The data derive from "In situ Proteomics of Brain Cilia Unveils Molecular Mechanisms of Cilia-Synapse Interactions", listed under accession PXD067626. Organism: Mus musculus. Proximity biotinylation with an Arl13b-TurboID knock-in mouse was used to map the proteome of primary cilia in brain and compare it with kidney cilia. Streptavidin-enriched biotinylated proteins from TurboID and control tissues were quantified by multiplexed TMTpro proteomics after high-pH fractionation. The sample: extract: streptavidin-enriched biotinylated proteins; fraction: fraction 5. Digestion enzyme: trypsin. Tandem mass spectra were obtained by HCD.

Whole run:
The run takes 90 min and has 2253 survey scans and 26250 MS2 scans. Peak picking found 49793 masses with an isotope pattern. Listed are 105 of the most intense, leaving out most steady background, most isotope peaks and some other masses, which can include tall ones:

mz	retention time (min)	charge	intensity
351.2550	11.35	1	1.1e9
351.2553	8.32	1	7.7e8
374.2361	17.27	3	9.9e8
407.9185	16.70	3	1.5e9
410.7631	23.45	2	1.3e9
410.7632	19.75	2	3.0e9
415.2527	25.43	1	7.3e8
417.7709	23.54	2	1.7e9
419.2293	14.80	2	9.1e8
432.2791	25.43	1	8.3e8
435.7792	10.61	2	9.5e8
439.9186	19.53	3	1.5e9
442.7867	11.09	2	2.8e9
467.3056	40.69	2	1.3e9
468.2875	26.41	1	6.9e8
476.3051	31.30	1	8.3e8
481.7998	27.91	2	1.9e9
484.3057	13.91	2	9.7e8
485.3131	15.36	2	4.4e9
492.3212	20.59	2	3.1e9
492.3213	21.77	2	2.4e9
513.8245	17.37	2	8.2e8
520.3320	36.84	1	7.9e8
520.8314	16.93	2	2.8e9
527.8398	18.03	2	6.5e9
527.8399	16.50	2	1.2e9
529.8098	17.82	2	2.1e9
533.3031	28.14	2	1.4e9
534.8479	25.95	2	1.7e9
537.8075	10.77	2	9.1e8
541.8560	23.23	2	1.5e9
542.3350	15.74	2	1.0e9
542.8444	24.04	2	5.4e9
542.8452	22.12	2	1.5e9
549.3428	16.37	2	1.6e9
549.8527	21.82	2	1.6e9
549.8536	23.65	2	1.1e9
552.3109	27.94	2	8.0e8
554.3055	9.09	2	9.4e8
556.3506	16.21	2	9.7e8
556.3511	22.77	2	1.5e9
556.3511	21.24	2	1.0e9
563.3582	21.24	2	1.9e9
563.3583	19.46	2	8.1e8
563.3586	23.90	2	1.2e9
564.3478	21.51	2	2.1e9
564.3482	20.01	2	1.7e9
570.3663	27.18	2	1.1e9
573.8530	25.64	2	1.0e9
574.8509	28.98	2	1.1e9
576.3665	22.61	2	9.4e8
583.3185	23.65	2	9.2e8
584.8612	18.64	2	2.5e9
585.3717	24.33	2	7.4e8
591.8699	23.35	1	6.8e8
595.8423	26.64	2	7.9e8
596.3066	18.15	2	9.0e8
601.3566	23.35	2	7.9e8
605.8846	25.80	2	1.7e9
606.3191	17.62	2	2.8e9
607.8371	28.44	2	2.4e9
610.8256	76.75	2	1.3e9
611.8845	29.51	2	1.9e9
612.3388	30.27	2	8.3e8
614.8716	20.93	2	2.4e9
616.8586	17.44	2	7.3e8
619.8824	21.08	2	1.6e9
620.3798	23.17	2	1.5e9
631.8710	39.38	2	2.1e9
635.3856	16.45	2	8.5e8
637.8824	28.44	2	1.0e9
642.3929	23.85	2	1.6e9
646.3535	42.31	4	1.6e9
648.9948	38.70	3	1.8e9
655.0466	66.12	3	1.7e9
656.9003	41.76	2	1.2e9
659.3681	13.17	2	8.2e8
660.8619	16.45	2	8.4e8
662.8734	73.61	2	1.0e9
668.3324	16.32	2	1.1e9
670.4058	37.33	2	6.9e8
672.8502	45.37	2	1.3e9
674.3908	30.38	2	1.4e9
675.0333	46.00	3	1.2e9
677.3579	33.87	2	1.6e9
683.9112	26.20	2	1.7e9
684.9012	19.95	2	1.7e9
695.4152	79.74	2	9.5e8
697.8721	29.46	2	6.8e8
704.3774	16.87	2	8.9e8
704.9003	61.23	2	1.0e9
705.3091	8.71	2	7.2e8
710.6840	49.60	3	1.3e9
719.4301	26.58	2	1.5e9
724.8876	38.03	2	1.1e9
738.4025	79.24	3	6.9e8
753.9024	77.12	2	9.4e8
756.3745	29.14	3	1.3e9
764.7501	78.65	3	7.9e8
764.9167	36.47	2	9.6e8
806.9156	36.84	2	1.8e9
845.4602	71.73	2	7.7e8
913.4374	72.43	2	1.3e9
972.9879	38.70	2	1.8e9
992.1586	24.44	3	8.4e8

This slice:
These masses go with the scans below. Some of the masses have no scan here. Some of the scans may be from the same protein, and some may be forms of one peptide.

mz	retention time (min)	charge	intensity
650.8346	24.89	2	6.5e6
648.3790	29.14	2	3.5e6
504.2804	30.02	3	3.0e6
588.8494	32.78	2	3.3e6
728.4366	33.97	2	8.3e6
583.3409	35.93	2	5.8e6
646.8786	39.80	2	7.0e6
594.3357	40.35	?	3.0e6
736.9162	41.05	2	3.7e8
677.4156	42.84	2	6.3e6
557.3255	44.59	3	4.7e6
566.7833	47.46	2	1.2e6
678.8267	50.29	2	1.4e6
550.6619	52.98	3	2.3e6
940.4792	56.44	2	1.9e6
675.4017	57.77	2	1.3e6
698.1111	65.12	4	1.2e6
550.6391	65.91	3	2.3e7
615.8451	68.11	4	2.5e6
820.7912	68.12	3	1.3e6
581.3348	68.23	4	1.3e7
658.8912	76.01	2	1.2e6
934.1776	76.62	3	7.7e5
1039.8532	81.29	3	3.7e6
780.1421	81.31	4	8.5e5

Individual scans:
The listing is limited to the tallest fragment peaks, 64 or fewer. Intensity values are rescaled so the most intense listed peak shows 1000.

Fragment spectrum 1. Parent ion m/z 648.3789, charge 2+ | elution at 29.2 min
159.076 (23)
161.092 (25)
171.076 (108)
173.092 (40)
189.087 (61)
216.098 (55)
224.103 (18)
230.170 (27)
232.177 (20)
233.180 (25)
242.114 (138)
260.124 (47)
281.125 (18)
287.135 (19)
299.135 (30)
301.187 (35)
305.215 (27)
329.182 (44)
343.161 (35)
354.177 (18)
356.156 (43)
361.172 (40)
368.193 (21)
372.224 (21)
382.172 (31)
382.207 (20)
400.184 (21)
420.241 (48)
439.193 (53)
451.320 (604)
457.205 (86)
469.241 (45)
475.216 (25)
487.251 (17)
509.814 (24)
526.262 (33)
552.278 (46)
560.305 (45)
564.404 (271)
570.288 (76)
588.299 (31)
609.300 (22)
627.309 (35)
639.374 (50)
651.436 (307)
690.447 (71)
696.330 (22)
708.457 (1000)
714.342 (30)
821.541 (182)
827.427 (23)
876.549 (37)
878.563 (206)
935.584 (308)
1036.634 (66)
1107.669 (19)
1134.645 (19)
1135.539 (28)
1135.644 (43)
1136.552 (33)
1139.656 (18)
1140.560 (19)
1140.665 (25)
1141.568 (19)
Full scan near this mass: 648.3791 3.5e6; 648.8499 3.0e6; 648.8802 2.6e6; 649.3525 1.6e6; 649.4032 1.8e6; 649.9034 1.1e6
Likeliest peptide: TSATGGLGSIK(+304.21) [firm, 99%]
Ions assigned:
- int(SA), 159.076
- a2, 161.092
- b2-H2O, 171.076
- int(AT), 173.092
- b2, 189.087
- int(TGG), 216.098
- b3-H2O, 242.114
- b3, 260.124
- int(ATGG), 287.135
- intact tag, 305.215
- int(TGGL), 329.182
- b4-H2O, 343.161
- b4, 361.172
- b5-H2O, 400.184
- y1, 451.320
- b6-H2O, 457.205
- b6, 475.216
- y8-H2O++, 509.814
- a7, 560.305
- y2, 564.404
- b7-H2O, 570.288
- b7, 588.299
- b8-H2O, 627.309
- precursor-H2O++, 639.374
- y3, 651.436
- y4-H2O, 690.447
- y4, 708.457
- b9-H2O, 714.342
- y5, 821.541
- b10-H2O, 827.427
- y6, 878.563
- y7, 935.584
- y8, 1036.634
- y9, 1107.669

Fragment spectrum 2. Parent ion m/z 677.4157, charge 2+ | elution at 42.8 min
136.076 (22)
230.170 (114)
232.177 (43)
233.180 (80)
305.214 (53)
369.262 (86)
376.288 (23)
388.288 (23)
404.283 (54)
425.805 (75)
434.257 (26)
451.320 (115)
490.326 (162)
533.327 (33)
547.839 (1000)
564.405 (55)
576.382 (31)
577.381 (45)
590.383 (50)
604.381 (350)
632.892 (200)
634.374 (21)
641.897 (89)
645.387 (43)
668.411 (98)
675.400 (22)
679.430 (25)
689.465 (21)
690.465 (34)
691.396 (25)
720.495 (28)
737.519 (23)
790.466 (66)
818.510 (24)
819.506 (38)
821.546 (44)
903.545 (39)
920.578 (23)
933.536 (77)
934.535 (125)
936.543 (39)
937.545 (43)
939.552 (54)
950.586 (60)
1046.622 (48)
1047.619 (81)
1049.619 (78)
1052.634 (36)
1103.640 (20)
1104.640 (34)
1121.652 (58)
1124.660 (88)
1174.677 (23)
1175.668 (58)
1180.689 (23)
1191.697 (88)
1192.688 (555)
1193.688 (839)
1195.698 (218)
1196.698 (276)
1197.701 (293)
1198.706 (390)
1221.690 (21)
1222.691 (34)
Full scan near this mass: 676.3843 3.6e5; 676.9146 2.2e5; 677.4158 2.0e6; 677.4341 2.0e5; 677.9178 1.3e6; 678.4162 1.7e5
Likeliest peptide: no peptide assigned

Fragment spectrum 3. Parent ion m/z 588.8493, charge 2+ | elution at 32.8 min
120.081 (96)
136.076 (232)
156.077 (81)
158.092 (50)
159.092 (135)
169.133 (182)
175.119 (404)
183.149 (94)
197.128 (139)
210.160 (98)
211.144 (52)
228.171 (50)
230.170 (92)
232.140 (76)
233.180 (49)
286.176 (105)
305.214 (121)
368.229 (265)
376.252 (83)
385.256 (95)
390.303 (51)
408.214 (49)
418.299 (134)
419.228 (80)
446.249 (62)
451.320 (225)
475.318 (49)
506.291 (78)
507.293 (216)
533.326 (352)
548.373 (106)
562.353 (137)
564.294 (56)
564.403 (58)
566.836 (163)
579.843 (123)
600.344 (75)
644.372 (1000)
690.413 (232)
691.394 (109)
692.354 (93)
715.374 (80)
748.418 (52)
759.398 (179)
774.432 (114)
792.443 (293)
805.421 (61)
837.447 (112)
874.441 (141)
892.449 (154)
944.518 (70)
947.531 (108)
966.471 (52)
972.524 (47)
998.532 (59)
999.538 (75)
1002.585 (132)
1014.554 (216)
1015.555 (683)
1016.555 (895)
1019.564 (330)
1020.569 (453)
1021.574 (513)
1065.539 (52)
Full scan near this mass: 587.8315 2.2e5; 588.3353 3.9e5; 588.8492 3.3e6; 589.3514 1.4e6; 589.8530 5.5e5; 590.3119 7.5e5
Likeliest peptide: (+304.21)-LDGTTPIR [tentative, 60%]; or none of these [tentative, 40%]
Ions assigned:
- y1-NH3, 158.092
- y1, 175.119
- intact tag, 305.214
- y3-NH3, 368.229
- y3, 385.256
- a1, 390.303
- b1, 418.299
- b2, 533.326
- a3, 562.353
- precursor-H2O++, 579.843
- y6, 644.372
- b4, 691.394
- y7, 759.398
- b5-H2O, 774.432
- b5, 792.443
- b7, 1002.585

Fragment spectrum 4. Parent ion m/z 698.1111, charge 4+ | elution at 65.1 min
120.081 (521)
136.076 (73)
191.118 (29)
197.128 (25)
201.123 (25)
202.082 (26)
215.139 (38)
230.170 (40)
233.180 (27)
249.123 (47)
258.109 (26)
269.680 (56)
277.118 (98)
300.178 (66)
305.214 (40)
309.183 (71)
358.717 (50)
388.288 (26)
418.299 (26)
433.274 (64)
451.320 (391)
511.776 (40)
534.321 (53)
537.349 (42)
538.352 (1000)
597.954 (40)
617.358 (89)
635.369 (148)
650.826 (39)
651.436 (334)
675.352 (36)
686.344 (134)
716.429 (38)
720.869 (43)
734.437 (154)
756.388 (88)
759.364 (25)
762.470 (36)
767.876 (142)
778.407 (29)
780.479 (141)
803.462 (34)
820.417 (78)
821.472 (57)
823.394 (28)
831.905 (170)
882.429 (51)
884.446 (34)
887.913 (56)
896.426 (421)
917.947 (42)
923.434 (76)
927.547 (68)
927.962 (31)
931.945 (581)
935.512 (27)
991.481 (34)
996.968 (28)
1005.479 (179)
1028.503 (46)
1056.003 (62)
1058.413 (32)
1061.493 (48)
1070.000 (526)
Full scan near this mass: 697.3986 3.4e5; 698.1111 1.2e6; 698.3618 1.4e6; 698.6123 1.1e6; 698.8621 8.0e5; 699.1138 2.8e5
Likeliest peptide: (+304.21)-QTTVSNSQQAYQEAFEISK(+304.21) + a sodium ion in place of a proton (+21.982 Da) (site open) [good, 90%]
Ions assigned:
- immonium F, 120.081
- immonium Y, 136.076
- int(TV), 201.123
- int(SN), 202.082
- int(FE-CO), 249.123
- y2++, 269.680
- int(FE), 277.118
- intact tag, 305.214
- b1, 433.274
- y1, 451.320
- b2, 534.321
- y2, 538.352
- b3-H2O, 617.358
- b3, 635.369
- y3, 651.436
- b4-H2O, 716.429
- y9++, 720.869
- b4, 734.437
- y10++, 756.388
- y4-H2O, 762.470
- y4, 780.479
- b5-H2O, 803.462
- y11++, 820.417
- b5, 821.472
- y12++, 884.446
- y5, 927.547
- y13++, 927.962
- b6, 935.512
- y15++, 1028.503

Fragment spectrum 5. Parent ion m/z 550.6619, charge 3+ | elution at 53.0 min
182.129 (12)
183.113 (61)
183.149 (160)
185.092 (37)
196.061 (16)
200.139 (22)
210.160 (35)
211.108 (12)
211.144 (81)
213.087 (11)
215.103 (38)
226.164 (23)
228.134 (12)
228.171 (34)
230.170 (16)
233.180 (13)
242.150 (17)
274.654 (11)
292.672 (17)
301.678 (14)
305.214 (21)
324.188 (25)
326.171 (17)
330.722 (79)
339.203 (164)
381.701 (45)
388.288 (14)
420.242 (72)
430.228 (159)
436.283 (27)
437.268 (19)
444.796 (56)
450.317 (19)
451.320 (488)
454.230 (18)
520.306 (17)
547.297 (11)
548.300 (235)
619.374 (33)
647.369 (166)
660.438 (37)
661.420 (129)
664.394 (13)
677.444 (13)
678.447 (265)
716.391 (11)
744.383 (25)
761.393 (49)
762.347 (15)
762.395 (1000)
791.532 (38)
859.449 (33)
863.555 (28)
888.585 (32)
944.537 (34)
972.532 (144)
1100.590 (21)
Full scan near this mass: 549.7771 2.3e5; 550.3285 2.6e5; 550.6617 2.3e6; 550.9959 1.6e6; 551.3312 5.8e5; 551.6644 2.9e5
Likeliest peptide: (+304.21)-DQVDPLQVK(+304.21) [firm, 99%]
Ions assigned:
- int(PL-CO), 183.149
- int(DP-CO), 185.092
- int(QV-CO), 200.139
- int(PL), 211.144
- int(DP), 213.087
- int(VD), 215.103
- y1++, 226.164
- int(QV), 228.134
- int(LQ), 242.150
- intact tag, 305.214
- int(DPL), 326.171
- int(PLQ), 339.203
- b1, 420.242
- y5-NH3++, 436.283
- y5++, 444.796
- y1, 451.320
- int(DPLQ), 454.230
- a2, 520.306
- b2, 548.300
- a3, 619.374
- b3, 647.369
- y3-H2O, 660.438
- y3-NH3, 661.420
- y3, 678.447
- b4-H2O, 744.383
- b4, 762.395
- y4, 791.532
- b5, 859.449
- y5, 888.585
- a6, 944.537
- b6, 972.532
- b7, 1100.590

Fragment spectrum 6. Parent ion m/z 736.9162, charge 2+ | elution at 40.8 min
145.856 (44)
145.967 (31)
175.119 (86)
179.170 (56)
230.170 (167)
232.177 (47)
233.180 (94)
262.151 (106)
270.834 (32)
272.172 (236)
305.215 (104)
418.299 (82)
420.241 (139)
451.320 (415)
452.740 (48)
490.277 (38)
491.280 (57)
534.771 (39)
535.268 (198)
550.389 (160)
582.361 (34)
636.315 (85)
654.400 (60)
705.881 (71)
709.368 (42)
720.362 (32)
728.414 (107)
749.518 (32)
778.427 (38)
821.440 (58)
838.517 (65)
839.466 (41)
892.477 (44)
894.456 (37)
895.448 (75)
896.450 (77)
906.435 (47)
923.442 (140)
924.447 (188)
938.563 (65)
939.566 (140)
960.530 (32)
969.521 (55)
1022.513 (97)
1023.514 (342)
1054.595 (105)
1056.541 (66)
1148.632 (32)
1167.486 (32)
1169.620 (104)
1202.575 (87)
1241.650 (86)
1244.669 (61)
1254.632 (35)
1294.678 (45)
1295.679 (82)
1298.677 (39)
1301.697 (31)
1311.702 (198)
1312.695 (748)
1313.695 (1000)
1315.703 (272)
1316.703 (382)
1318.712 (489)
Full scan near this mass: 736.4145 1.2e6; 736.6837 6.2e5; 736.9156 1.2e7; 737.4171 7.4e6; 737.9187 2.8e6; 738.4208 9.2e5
Likeliest peptide: (+304.21)-DDTTWVK(+304.21) [good, 90%]
Ions assigned:
- intact tag, 305.215
- b1, 420.241
- y1, 451.320
- b2, 535.268
- y2, 550.389
- b3, 636.315
- a5, 895.448
- a5 M+1, 896.450
- b5, 923.442
- y5, 938.563
- b6, 1022.513

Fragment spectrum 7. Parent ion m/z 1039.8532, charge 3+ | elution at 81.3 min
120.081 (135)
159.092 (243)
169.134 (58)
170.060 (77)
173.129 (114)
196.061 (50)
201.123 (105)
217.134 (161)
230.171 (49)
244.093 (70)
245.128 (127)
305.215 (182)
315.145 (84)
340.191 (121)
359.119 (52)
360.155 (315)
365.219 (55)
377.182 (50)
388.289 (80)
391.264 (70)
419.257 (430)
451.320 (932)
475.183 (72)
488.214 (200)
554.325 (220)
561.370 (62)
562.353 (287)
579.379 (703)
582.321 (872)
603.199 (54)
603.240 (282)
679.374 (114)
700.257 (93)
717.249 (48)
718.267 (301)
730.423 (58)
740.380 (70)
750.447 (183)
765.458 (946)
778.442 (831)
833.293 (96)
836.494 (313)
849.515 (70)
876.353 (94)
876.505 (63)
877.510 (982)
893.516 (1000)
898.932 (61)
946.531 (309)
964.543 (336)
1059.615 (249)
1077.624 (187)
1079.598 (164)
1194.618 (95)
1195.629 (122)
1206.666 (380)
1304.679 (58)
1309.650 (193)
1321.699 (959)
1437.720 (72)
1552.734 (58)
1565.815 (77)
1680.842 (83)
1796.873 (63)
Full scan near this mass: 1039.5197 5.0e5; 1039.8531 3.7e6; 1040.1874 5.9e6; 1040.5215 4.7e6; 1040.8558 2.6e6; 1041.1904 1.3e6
Likeliest peptide: (+304.21)-NYPVVSIEDPFDQDDWGAWQK(+304.21) [firm, 99%]
Ions assigned:
- immonium F, 120.081
- immonium W, 159.092
- int(SI-CO), 173.129
- int(SI), 201.123
- int(PF-CO), 217.134
- int(DQ), 244.093
- int(PF), 245.128
- intact tag, 305.215
- int(WQ), 315.145
- int(DQD), 359.119
- int(DPF), 360.155
- a1, 391.264
- b1, 419.257
- y1, 451.320
- int(DPFD), 475.183
- int(PFDQ), 488.214
- a2, 554.325
- y2-H2O, 561.370
- y2-NH3, 562.353
- y2, 579.379
- b2, 582.321
- int(PFDQD), 603.240
- b3, 679.374
- int(PFDQDD), 718.267
- a4, 750.447
- y3, 765.458
- b4, 778.442
- y4, 836.494
- a5, 849.515
- b5, 877.510
- y5, 893.516
- y12++, 898.932
- b6-H2O, 946.531
- b6, 964.543
- b7-H2O, 1059.615
- b7, 1077.624
- y6, 1079.598
- y7, 1194.618
- y7 M+1, 1195.629
- b8, 1206.666
- b9-NH3, 1304.679
- y8, 1309.650
- b9, 1321.699
- y9, 1437.720
- y10, 1552.734
- b11, 1565.815
- b12, 1680.842

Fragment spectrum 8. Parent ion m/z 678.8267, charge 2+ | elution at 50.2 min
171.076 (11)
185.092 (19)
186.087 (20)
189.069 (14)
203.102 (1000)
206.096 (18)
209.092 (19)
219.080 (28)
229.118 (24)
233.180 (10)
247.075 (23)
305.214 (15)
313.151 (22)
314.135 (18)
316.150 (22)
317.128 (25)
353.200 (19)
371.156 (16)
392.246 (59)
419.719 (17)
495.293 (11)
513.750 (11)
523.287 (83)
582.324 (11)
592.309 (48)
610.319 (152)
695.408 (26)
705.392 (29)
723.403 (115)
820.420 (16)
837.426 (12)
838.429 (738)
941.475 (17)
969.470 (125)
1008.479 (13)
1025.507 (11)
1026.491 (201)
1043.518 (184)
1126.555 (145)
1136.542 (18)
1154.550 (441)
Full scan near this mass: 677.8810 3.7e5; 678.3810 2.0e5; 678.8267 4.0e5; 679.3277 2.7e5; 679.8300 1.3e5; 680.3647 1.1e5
Likeliest peptide: (+304.21)-SMSLDMGQPS [firm, 99%]
Ions assigned:
- y2-H2O, 185.092
- int(GQ), 186.087
- int(MG), 189.069
- y2, 203.102
- int(MS), 219.080
- int(LD), 229.118
- int(DM), 247.075
- intact tag, 305.214
- y3-H2O, 313.151
- y3-NH3, 314.135
- int(SLD), 316.150
- int(MGQ), 317.128
- y4-NH3, 371.156
- b1, 392.246
- a2, 495.293
- b2, 523.287
- a3, 582.324
- b3-H2O, 592.309
- b3, 610.319
- a4, 695.408
- b4-H2O, 705.392
- b4, 723.403
- b5-H2O, 820.420
- b5, 838.429
- a6, 941.475
- b6, 969.470
- b7-H2O, 1008.479
- b7, 1026.491
- a8, 1126.555
- b8-H2O, 1136.542
- b8, 1154.550

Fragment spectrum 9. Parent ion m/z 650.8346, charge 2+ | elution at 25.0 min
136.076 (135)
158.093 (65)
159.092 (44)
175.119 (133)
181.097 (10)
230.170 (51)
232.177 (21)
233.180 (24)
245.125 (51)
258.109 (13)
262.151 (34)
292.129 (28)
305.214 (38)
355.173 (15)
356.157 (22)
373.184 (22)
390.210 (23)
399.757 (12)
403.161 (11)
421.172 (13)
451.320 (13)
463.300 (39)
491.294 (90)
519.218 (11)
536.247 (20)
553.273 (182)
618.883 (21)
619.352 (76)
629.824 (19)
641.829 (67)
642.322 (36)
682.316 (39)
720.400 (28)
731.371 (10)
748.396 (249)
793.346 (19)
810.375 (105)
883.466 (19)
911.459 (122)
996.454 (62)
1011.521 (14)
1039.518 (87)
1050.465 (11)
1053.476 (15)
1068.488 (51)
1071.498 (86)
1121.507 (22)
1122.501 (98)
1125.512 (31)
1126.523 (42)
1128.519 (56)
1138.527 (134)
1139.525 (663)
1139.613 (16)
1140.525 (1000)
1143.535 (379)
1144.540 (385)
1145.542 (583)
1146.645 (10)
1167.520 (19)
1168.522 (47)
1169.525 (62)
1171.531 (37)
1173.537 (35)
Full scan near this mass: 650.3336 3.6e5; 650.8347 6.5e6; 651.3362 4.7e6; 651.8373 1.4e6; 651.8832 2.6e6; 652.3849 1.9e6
Likeliest peptide: (+304.21)-WQEYQSR [firm, 99%]
Ions assigned:
- immonium Y, 136.076
- y1-NH3, 158.093
- immonium W, 159.092
- y1, 175.119
- y2-NH3, 245.125
- y2, 262.151
- intact tag, 305.214
- y3-NH3, 373.184
- y3, 390.210
- int(QEY-H2O), 403.161
- int(QEY), 421.172
- a1, 463.300
- b1, 491.294
- y4-NH3, 536.247
- y4, 553.273
- b2, 619.352
- precursor-H2O++, 641.829
- precursor-NH3++, 642.322
- y5, 682.316
- a3, 720.400
- b3-NH3, 731.371
- b3, 748.396
- y6-NH3, 793.346
- y6, 810.375
- a4, 883.466
- b4, 911.459
- a5, 1011.521
- b5, 1039.518

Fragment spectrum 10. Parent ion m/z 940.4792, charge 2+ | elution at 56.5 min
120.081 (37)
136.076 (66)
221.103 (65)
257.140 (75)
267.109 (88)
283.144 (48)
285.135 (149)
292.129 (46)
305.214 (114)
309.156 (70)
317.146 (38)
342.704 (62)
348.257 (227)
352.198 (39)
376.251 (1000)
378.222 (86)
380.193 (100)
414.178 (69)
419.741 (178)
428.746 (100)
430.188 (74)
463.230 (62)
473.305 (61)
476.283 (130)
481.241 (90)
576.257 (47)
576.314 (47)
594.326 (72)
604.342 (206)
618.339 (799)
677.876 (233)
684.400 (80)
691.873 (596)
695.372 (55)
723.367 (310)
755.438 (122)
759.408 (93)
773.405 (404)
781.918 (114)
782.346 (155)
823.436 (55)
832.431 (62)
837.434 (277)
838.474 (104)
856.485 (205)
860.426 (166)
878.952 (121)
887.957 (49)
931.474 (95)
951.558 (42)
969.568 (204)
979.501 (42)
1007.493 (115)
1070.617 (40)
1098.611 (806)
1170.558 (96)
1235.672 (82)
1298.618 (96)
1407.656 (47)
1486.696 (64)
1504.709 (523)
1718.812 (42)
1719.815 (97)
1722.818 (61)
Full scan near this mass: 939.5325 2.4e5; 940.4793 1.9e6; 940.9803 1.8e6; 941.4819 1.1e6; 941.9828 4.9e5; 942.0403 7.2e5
Likeliest peptide: (+304.21)-APPNATLEHFYQTS [firm, 99%]
Ions assigned:
- immonium F, 120.081
- immonium Y, 136.076
- int(HF-CO), 257.140
- int(EH), 267.109
- int(HF), 285.135
- int(YQ), 292.129
- intact tag, 305.214
- int(PPN), 309.156
- y3-H2O, 317.146
- a1, 348.257
- b1, 376.251
- int(LEH), 380.193
- int(EHF), 414.178
- b2, 473.305
- int(TLEH), 481.241
- int(HFYQ), 576.257
- int(PPNATL), 594.326
- b9++, 618.339
- b4, 684.400
- b10++, 691.873
- b5, 755.438
- b11++, 773.405
- y6, 782.346
- b12++, 837.434
- b6-H2O, 838.474
- b6, 856.485
- b13-H2O++, 878.952
- b13++, 887.957
- precursor-H2O++, 931.474
- b7-H2O, 951.558
- b7, 969.568
- a8, 1070.617
- b8, 1098.611
- b9, 1235.672
- y12, 1407.656
- y13-H2O, 1486.696
- y13, 1504.709

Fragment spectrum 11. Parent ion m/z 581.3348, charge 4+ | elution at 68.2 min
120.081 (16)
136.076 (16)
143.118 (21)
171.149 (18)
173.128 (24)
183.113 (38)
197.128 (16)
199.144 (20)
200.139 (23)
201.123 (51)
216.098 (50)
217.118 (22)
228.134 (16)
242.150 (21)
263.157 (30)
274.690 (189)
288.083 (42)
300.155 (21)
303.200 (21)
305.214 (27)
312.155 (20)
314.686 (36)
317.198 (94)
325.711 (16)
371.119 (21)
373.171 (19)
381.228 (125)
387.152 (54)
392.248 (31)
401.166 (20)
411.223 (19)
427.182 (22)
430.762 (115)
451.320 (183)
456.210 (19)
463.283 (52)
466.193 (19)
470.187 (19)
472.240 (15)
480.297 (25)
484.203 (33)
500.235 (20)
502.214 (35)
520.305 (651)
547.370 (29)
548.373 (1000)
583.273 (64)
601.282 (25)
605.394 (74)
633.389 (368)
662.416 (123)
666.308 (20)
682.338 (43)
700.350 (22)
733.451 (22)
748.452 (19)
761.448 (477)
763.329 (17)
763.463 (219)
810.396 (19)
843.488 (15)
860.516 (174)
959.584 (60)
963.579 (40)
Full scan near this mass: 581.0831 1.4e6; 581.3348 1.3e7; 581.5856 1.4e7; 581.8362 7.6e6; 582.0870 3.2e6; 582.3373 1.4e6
Likeliest peptide: (+304.21)-SAGIQVVGDDLTVTNPK(+304.21) [firm, 99%]
Ions assigned:
- int(VV-CO), 171.149
- int(TV-CO), 173.128
- int(TV-H2O), 183.113
- int(VV), 199.144
- int(QV-CO), 200.139
- int(TV), 201.123
- int(TN), 216.098
- int(QV), 228.134
- int(IQ), 242.150
- y2++, 274.690
- int(GDD), 288.083
- intact tag, 305.214
- int(VGDD), 387.152
- b1, 392.248
- int(GDDL), 401.166
- y1, 451.320
- b2, 463.283
- b3, 520.305
- y2, 548.373
- a4, 605.394
- b4, 633.389
- y3, 662.416
- a5, 733.451
- b5, 761.448
- y4, 763.463
- b6-NH3, 843.488
- b6, 860.516
- b7, 959.584
- y6, 963.579

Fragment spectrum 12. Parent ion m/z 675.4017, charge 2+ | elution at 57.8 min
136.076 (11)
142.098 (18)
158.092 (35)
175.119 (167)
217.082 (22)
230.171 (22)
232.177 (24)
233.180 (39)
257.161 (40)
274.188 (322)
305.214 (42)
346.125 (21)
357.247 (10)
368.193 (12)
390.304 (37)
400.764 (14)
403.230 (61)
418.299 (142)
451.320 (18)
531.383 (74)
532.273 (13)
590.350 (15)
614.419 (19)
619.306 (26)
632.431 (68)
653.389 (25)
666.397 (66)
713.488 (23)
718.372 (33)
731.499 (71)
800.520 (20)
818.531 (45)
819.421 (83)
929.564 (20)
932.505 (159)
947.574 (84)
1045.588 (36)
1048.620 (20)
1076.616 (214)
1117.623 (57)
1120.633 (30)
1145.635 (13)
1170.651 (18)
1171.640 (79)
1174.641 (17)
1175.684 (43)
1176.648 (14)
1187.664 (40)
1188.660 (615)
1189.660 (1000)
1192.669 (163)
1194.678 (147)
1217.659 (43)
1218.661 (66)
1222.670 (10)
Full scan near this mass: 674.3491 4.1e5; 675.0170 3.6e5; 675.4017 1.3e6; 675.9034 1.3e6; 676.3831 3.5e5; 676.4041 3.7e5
Likeliest peptide: (+304.21)-LLTVSEEVR [firm, 99%]
Ions assigned:
- y1-NH3, 158.092
- y1, 175.119
- int(SE), 217.082
- y2-NH3, 257.161
- y2, 274.188
- intact tag, 305.214
- int(SEE), 346.125
- a1, 390.304
- y3, 403.230
- b1, 418.299
- b2, 531.383
- y4, 532.273
- b3-H2O, 614.419
- y5, 619.306
- b3, 632.431
- precursor-H2O++, 666.397
- b4-H2O, 713.488
- y6, 718.372
- b4, 731.499
- b5-H2O, 800.520
- b5, 818.531
- y7, 819.421
- b6-H2O, 929.564
- y8, 932.505
- b6, 947.574
- a7, 1048.620
- b7, 1076.616
- b8, 1175.684

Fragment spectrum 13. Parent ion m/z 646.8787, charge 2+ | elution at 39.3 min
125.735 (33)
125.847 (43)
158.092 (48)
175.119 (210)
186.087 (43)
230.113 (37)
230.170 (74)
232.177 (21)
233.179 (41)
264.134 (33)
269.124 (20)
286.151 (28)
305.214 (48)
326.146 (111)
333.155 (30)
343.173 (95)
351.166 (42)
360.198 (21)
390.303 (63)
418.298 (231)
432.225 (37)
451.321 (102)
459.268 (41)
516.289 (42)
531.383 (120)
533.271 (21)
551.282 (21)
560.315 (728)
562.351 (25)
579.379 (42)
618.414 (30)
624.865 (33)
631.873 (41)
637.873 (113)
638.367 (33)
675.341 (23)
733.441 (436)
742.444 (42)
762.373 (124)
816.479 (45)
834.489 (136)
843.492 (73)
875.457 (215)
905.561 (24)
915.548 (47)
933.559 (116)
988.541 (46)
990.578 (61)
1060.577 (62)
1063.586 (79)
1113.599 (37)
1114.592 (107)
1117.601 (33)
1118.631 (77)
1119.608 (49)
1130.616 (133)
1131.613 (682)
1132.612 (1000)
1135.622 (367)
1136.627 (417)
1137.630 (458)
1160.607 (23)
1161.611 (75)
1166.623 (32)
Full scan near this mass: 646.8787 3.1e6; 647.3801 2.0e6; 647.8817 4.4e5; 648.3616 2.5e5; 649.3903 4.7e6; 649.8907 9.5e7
Likeliest peptide: (+304.21)-LISDTVGQR [firm, 99%]
Ions assigned:
- y1-NH3, 158.092
- y1, 175.119
- y2-NH3, 286.151
- intact tag, 305.214
- y3-NH3, 343.173
- y3, 360.198
- a1, 390.303
- b1, 418.298
- y4, 459.268
- b2, 531.383
- y5, 560.315
- b3, 618.414
- precursor-H2O++, 637.873
- precursor-NH3++, 638.367
- y6, 675.341
- b4, 733.441
- y7, 762.373
- b5-H2O, 816.479
- b5, 834.489
- y8, 875.457
- a6, 905.561
- b6-H2O, 915.548
- b6, 933.559
- b7, 990.578
- b8, 1118.631

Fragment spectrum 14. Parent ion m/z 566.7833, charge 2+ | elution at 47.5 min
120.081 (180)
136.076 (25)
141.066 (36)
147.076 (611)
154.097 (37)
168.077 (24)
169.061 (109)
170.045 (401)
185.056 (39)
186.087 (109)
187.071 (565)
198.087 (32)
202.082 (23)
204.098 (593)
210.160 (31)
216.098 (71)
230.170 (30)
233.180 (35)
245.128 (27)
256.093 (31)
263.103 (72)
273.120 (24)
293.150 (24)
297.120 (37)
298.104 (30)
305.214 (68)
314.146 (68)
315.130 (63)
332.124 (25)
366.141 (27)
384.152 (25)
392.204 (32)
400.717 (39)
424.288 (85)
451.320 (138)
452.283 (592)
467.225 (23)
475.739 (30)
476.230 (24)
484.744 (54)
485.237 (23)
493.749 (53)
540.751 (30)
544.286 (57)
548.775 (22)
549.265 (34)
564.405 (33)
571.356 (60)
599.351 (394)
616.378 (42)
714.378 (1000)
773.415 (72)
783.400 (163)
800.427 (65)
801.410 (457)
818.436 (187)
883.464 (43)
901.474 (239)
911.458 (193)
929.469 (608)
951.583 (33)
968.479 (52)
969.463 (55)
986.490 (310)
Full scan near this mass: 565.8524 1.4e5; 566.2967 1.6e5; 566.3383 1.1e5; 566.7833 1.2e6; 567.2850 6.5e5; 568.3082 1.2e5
Likeliest peptide: (+304.21)-FFDSQGQ [firm, 99%]
Ions assigned:
- immonium F, 120.081
- y1, 147.076
- y2-H2O, 186.087
- y2-NH3, 187.071
- int(SQ-H2O), 198.087
- y2, 204.098
- int(SQ), 216.098
- int(FD), 263.103
- int(SQG), 273.120
- intact tag, 305.214
- y3-H2O, 314.146
- y3-NH3, 315.130
- a1, 424.288
- b1, 452.283
- a2, 571.356
- b2, 599.351
- b3, 714.378
- a4, 773.415
- b4-H2O, 783.400
- b4, 801.410
- a5, 901.474
- b5-H2O, 911.458
- b5, 929.469
- b6-H2O, 968.479
- b6-NH3, 969.463
- b6, 986.490

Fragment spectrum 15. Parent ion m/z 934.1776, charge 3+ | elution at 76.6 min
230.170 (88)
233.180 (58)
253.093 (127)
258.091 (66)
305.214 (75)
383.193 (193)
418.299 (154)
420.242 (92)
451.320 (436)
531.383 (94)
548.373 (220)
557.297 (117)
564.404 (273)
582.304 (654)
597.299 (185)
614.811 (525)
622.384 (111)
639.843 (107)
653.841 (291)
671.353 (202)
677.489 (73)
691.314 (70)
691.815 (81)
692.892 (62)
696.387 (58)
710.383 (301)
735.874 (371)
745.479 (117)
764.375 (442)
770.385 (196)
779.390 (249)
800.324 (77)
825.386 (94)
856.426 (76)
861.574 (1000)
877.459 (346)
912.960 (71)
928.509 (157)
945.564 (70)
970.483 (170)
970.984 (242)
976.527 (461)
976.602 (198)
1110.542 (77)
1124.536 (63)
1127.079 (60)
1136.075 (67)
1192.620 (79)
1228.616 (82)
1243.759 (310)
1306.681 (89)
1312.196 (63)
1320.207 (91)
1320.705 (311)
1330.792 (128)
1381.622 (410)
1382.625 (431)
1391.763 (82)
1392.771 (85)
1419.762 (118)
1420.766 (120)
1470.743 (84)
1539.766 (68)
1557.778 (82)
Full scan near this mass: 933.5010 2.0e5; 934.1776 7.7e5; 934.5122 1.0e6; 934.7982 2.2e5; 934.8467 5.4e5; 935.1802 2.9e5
Likeliest peptide: (+304.21)-DTQDIVHDLESPGIDPSIIK(+304.21) [firm, 99%]
Ions assigned:
- int(HD), 253.093
- intact tag, 305.214
- int(PGID), 383.193
- b1, 420.242
- y1, 451.320
- b7++, 557.297
- y2, 564.404
- b8++, 614.811
- y9++, 622.384
- b9++, 671.353
- y3, 677.489
- b10++, 735.874
- b4, 764.375
- b11-H2O++, 770.385
- b11++, 779.390
- b13++, 856.426
- y5, 861.574
- b5, 877.459
- precursor-NH3+++, 928.509
- b15++, 970.483
- b15++ M+1, 970.984
- b6, 976.527
- y6, 976.602
- b8, 1228.616
- y9, 1243.759
- y10, 1330.792
- b10, 1470.743
- b11-H2O, 1539.766
- b11, 1557.778

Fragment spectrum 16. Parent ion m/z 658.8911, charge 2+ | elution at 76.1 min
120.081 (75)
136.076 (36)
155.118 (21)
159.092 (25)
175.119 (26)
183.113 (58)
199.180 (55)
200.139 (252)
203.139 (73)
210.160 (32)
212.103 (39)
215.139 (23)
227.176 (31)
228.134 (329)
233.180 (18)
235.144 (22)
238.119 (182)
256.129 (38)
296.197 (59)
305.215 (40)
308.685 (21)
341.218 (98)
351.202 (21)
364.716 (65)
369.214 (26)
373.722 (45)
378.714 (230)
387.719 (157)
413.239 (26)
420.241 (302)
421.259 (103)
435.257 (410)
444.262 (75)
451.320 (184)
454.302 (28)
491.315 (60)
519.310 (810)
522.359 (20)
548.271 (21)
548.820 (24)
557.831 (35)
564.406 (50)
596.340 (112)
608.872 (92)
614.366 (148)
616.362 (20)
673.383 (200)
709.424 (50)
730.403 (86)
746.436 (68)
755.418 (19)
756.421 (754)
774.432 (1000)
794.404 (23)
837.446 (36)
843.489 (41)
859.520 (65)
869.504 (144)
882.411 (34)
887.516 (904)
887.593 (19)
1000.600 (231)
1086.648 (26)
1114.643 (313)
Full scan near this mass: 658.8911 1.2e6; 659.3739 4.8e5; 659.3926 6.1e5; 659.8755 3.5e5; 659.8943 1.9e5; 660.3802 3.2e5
Likeliest peptide: (+304.21)-DVPGTLLNIA [firm, 99%]
Ions assigned:
- int(LL-CO), 199.180
- int(LN-CO), 200.139
- y2, 203.139
- int(TL), 215.139
- int(LL), 227.176
- int(LN), 228.134
- int(PGT-H2O), 238.119
- int(PGT), 256.129
- intact tag, 305.215
- int(LLN), 341.218
- int(PGTL), 369.214
- y4-NH3, 413.239
- b1, 420.241
- int(LLNI), 454.302
- a2, 491.315
- b2, 519.310
- int(PGTLLN), 596.340
- b3, 616.362
- b4, 673.383
- a5, 746.436
- b5-H2O, 756.421
- b5, 774.432
- a6, 859.520
- b6-H2O, 869.504
- b6, 887.516
- b7, 1000.600
- a8, 1086.648
- b8, 1114.643

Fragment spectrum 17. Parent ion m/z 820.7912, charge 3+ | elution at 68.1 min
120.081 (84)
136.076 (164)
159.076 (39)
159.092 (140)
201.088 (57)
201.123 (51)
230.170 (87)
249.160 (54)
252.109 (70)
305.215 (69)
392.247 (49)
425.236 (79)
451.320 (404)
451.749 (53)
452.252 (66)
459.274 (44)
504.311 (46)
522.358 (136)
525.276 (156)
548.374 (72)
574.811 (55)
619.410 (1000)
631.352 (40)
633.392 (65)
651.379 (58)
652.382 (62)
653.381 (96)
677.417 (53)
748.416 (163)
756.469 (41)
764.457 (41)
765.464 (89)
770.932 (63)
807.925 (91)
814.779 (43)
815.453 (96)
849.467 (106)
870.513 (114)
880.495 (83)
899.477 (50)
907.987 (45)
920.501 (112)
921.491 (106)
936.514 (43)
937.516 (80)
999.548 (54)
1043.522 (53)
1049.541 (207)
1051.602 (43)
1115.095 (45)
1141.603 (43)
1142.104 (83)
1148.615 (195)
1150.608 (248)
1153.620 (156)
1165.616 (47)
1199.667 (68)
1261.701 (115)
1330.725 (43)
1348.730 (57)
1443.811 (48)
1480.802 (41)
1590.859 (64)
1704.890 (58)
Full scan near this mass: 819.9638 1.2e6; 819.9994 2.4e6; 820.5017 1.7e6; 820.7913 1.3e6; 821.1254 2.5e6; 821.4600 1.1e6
Likeliest peptide: (+304.21)-SLQDTAEVLSLENHPAK(+304.21) [firm, 99%]
Ions assigned:
- int(AE), 201.088
- int(LS), 201.123
- int(NH), 252.109
- intact tag, 305.215
- b1, 392.247
- y1, 451.320
- y2, 522.358
- y3, 619.410
- b3, 633.392
- b4, 748.416
- y4, 756.469
- y11++, 770.932
- precursor-H2O+++, 814.779
- b5, 849.467
- y5, 870.513
- b6, 920.501
- b14++, 921.491
- y6, 999.548
- b7, 1049.541
- b8, 1148.615
- y8, 1199.667
- b9, 1261.701
- b10-H2O, 1330.725
- b10, 1348.730
- b11-H2O, 1443.811
- b12, 1590.859
- b13, 1704.890

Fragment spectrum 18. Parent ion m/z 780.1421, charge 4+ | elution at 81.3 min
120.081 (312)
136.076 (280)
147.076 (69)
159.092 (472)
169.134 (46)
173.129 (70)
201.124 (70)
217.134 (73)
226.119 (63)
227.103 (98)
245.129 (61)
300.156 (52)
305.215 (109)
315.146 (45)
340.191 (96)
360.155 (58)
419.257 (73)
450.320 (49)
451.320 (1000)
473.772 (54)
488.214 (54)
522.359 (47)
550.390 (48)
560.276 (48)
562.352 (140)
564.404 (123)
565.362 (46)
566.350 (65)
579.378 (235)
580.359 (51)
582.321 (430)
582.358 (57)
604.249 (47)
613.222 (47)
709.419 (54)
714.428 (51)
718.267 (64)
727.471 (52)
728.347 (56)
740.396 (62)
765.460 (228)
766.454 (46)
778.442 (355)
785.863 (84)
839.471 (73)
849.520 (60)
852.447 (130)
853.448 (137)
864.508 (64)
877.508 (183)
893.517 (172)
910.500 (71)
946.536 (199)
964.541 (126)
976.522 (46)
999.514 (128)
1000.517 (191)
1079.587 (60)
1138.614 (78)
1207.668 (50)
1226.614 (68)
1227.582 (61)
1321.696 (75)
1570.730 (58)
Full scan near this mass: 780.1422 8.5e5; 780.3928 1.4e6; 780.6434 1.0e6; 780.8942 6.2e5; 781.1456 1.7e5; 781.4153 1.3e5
Same neutral mass as scan 7, at another charge and at about the same time. The peaks in common include that scan's b5, b6, b9, y1, y2, y3, y5 and y6.
Likeliest peptide: (+304.21)-NYPVVSIEDPFDQDDWGAWQK(+304.21) [firm, 99%]
Ions assigned:
- immonium F, 120.081
- immonium Y, 136.076
- immonium W, 159.092
- int(SI-CO), 173.129
- int(SI), 201.124
- int(PF-CO), 217.134
- int(PF), 245.129
- intact tag, 305.215
- int(WQ), 315.146
- int(DPF), 360.155
- b1, 419.257
- y1, 451.320
- int(PFDQ), 488.214
- y2-NH3, 562.352
- y2, 579.378
- b2, 582.321
- int(PFDQDD), 718.267
- y3, 765.460
- b4, 778.442
- a5, 849.520
- b5, 877.508
- y5, 893.517
- b6-H2O, 946.536
- b6, 964.541
- y6, 1079.587
- b9, 1321.696

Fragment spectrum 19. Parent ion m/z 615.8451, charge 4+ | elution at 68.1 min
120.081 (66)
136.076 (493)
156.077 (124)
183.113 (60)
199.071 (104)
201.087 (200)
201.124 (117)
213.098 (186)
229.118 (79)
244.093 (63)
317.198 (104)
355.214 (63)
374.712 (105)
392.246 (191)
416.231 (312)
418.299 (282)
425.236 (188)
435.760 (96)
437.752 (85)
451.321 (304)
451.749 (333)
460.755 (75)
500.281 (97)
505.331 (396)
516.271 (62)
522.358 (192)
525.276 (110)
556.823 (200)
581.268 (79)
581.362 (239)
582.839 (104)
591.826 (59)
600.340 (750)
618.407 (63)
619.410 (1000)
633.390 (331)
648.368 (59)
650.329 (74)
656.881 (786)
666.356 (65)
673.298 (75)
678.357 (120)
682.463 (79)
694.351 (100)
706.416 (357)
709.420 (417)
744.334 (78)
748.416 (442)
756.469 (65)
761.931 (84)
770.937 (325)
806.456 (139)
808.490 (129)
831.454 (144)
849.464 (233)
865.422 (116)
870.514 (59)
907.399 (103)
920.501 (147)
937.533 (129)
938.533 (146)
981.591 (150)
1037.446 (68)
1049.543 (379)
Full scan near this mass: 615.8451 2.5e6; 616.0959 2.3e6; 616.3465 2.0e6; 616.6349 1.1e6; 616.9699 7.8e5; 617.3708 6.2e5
Same neutral mass as scan 17, in a different charge state and at about the same time. Recurring here: that scan's b6, b7, y1, y2, y3, y4, y5 and y11++.
Likeliest peptide: (+304.21)-SLQDTAEVLSLENHPAK(+304.21) [firm, 99%]
Ions assigned:
- int(LS-H2O), 183.113
- int(AE), 201.087
- int(LS), 201.124
- int(EV), 229.118
- int(QD), 244.093
- b1, 392.246
- y5++, 435.760
- y1, 451.321
- y6++, 500.281
- b2, 505.331
- y2, 522.358
- y7++, 556.823
- y8-NH3++, 591.826
- y8++, 600.340
- y3, 619.410
- b3, 633.390
- y9-NH3++, 648.368
- y9++, 656.881
- y10++, 706.416
- b4, 748.416
- y4, 756.469
- y11-H2O++, 761.931
- y11++, 770.937
- y12++, 806.456
- b5-H2O, 831.454
- b5, 849.464
- y5, 870.514
- b6, 920.501
- b7, 1049.543

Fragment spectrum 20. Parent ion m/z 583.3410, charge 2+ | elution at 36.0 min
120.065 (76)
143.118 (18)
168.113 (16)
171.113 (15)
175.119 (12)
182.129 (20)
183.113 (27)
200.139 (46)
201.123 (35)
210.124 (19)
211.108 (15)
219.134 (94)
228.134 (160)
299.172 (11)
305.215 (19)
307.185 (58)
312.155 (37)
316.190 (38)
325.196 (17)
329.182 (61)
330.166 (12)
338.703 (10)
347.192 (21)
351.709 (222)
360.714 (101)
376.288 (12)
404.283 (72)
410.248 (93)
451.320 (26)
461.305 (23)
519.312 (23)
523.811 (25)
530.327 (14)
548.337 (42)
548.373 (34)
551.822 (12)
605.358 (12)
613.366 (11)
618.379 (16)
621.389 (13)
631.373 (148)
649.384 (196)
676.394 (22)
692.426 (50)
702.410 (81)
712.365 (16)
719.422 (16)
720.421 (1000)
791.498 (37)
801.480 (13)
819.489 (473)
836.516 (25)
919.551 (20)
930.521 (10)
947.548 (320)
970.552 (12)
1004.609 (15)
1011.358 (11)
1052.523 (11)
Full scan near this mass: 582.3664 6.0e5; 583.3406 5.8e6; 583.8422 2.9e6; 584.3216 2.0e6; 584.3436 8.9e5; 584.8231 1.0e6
Likeliest peptide: (+304.21)-VGSTAVQVT [firm, 99%]
Ions assigned:
- y1, 120.065
- int(AV-CO), 143.118
- int(AV), 171.113
- int(VQ-CO), 200.139
- y2-H2O, 201.123
- y2, 219.134
- int(VQ), 228.134
- int(AVQ), 299.172
- intact tag, 305.215
- y3-H2O, 329.182
- y3-NH3, 330.166
- y3, 347.192
- a1, 376.288
- b1, 404.283
- b2, 461.305
- b3-H2O, 530.327
- b3, 548.337
- a4, 621.389
- b4-H2O, 631.373
- b4, 649.384
- a5, 692.426
- b5-H2O, 702.410
- b5, 720.421
- a6, 791.498
- b6-H2O, 801.480
- b6, 819.489
- a7, 919.551
- b7-NH3, 930.521
- b7, 947.548

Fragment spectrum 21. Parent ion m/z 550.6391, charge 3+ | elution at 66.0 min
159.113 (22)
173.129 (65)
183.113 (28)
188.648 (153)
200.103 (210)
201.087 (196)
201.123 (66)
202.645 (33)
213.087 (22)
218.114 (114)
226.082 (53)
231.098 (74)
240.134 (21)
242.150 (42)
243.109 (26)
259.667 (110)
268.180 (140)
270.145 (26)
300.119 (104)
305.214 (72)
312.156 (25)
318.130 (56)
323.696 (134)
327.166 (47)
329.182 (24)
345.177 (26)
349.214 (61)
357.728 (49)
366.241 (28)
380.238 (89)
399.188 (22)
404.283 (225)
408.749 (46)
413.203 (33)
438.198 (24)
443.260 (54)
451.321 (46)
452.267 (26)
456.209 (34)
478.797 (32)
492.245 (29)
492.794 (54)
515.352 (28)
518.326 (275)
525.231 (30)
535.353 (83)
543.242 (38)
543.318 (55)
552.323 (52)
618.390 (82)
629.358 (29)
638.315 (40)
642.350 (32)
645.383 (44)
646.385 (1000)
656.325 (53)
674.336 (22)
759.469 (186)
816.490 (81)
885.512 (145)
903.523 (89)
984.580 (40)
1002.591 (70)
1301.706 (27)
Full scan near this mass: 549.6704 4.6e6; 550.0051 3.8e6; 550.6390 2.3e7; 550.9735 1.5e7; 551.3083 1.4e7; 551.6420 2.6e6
Likeliest peptide: (+304.21)-VNQIGSVTESLQA [tentative, 50%]; or (+304.21)-VNQIGSVTESIQA [tentative, 50%]
Ions assigned for the first candidate:
- int(VT-CO), 173.129
- int(VT-H2O), 183.113
- y2-H2O, 200.103
- y2-NH3, 201.087
- int(VT), 201.123
- int(TE-H2O), 213.087
- y2, 218.114
- int(TE), 231.098
- int(QI), 242.150
- int(NQ), 243.109
- int(TES-H2O), 300.119
- intact tag, 305.214
- int(TES), 318.130
- int(SLQ), 329.182
- int(GSVT), 345.177
- b1, 404.283
- b2, 518.326
- a3, 618.390
- b3-NH3, 629.358
- b3, 646.385
- b4, 759.469
- b5, 816.490
- b6-H2O, 885.512
- b6, 903.523
- b7-H2O, 984.580
- b7, 1002.591
- b10-H2O, 1301.706

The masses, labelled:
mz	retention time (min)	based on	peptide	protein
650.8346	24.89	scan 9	(+304.21)-WQEYQSR	Macf1
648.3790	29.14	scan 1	TSATGGLGSIK(+304.21)	Nf1
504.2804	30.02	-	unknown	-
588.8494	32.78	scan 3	(+304.21)-LDGTTPIR (uncertain)	Usp32, if the peptide is right
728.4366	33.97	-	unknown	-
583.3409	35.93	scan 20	(+304.21)-VGSTAVQVT	Nf1
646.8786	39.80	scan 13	(+304.21)-LISDTVGQR	Macf1
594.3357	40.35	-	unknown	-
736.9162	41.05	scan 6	(+304.21)-DDTTWVK(+304.21)	Macf1
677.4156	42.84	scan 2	unknown	-
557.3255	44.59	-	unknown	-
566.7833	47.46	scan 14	(+304.21)-FFDSQGQ	Nf1
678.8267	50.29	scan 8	(+304.21)-SMSLDMGQPS	Nf1
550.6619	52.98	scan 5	(+304.21)-DQVDPLQVK(+304.21)	Macf1
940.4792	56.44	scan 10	(+304.21)-APPNATLEHFYQTS	Cers2
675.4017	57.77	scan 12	(+304.21)-LLTVSEEVR	Nf1
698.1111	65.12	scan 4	(+304.21)-QTTVSNSQQAYQEAFEISK(+304.21) + a sodium ion in place of a proton (+21.982 Da) (site open)	Ywhab
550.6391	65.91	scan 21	(+304.21)-VNQIGSVTESLQA (I or L uncertain)	Eno1 (or a close relative)
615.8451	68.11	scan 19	(+304.21)-SLQDTAEVLSLENHPAK(+304.21)	Macf1
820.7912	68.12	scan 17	(+304.21)-SLQDTAEVLSLENHPAK(+304.21)	Macf1
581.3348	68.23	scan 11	(+304.21)-SAGIQVVGDDLTVTNPK(+304.21)	Eno1
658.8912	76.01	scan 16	(+304.21)-DVPGTLLNIA	Nf1
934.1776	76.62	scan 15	(+304.21)-DTQDIVHDLESPGIDPSIIK(+304.21)	Macf1
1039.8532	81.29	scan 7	(+304.21)-NYPVVSIEDPFDQDDWGAWQK(+304.21)	Eno1
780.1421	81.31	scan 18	(+304.21)-NYPVVSIEDPFDQDDWGAWQK(+304.21)	Eno1

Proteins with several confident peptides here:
- Scans 1, 8, 12, 14, 16 and 20: 6 peptides of Neurofibromin (Nf1, Q04690). These scans cover residues 946-952, 1759-1767, 1851-1860, 2019-2029, 2444-2452 and 2523-2532 of its 2841 residues.
- Scans 5, 6, 9, 13, 15, 17 and 19: 6 peptides of Microtubule-actin cross-linking factor 1, isoforms 1/2/3/4 (Macf1, Q9QXZ0). These scans cover residues 316-322, 738-754, 5241-5249, 5613-5621, 5978-5997 and 6690-6696 of its 7354 residues.
- Scans 7, 11, 18 and 21: 3 peptides of Alpha-enolase (Eno1, P17182). These scans cover residues 286-306, 310-326 and 344-356 of its 434 residues. 1 of the peptides could also come from a close relative.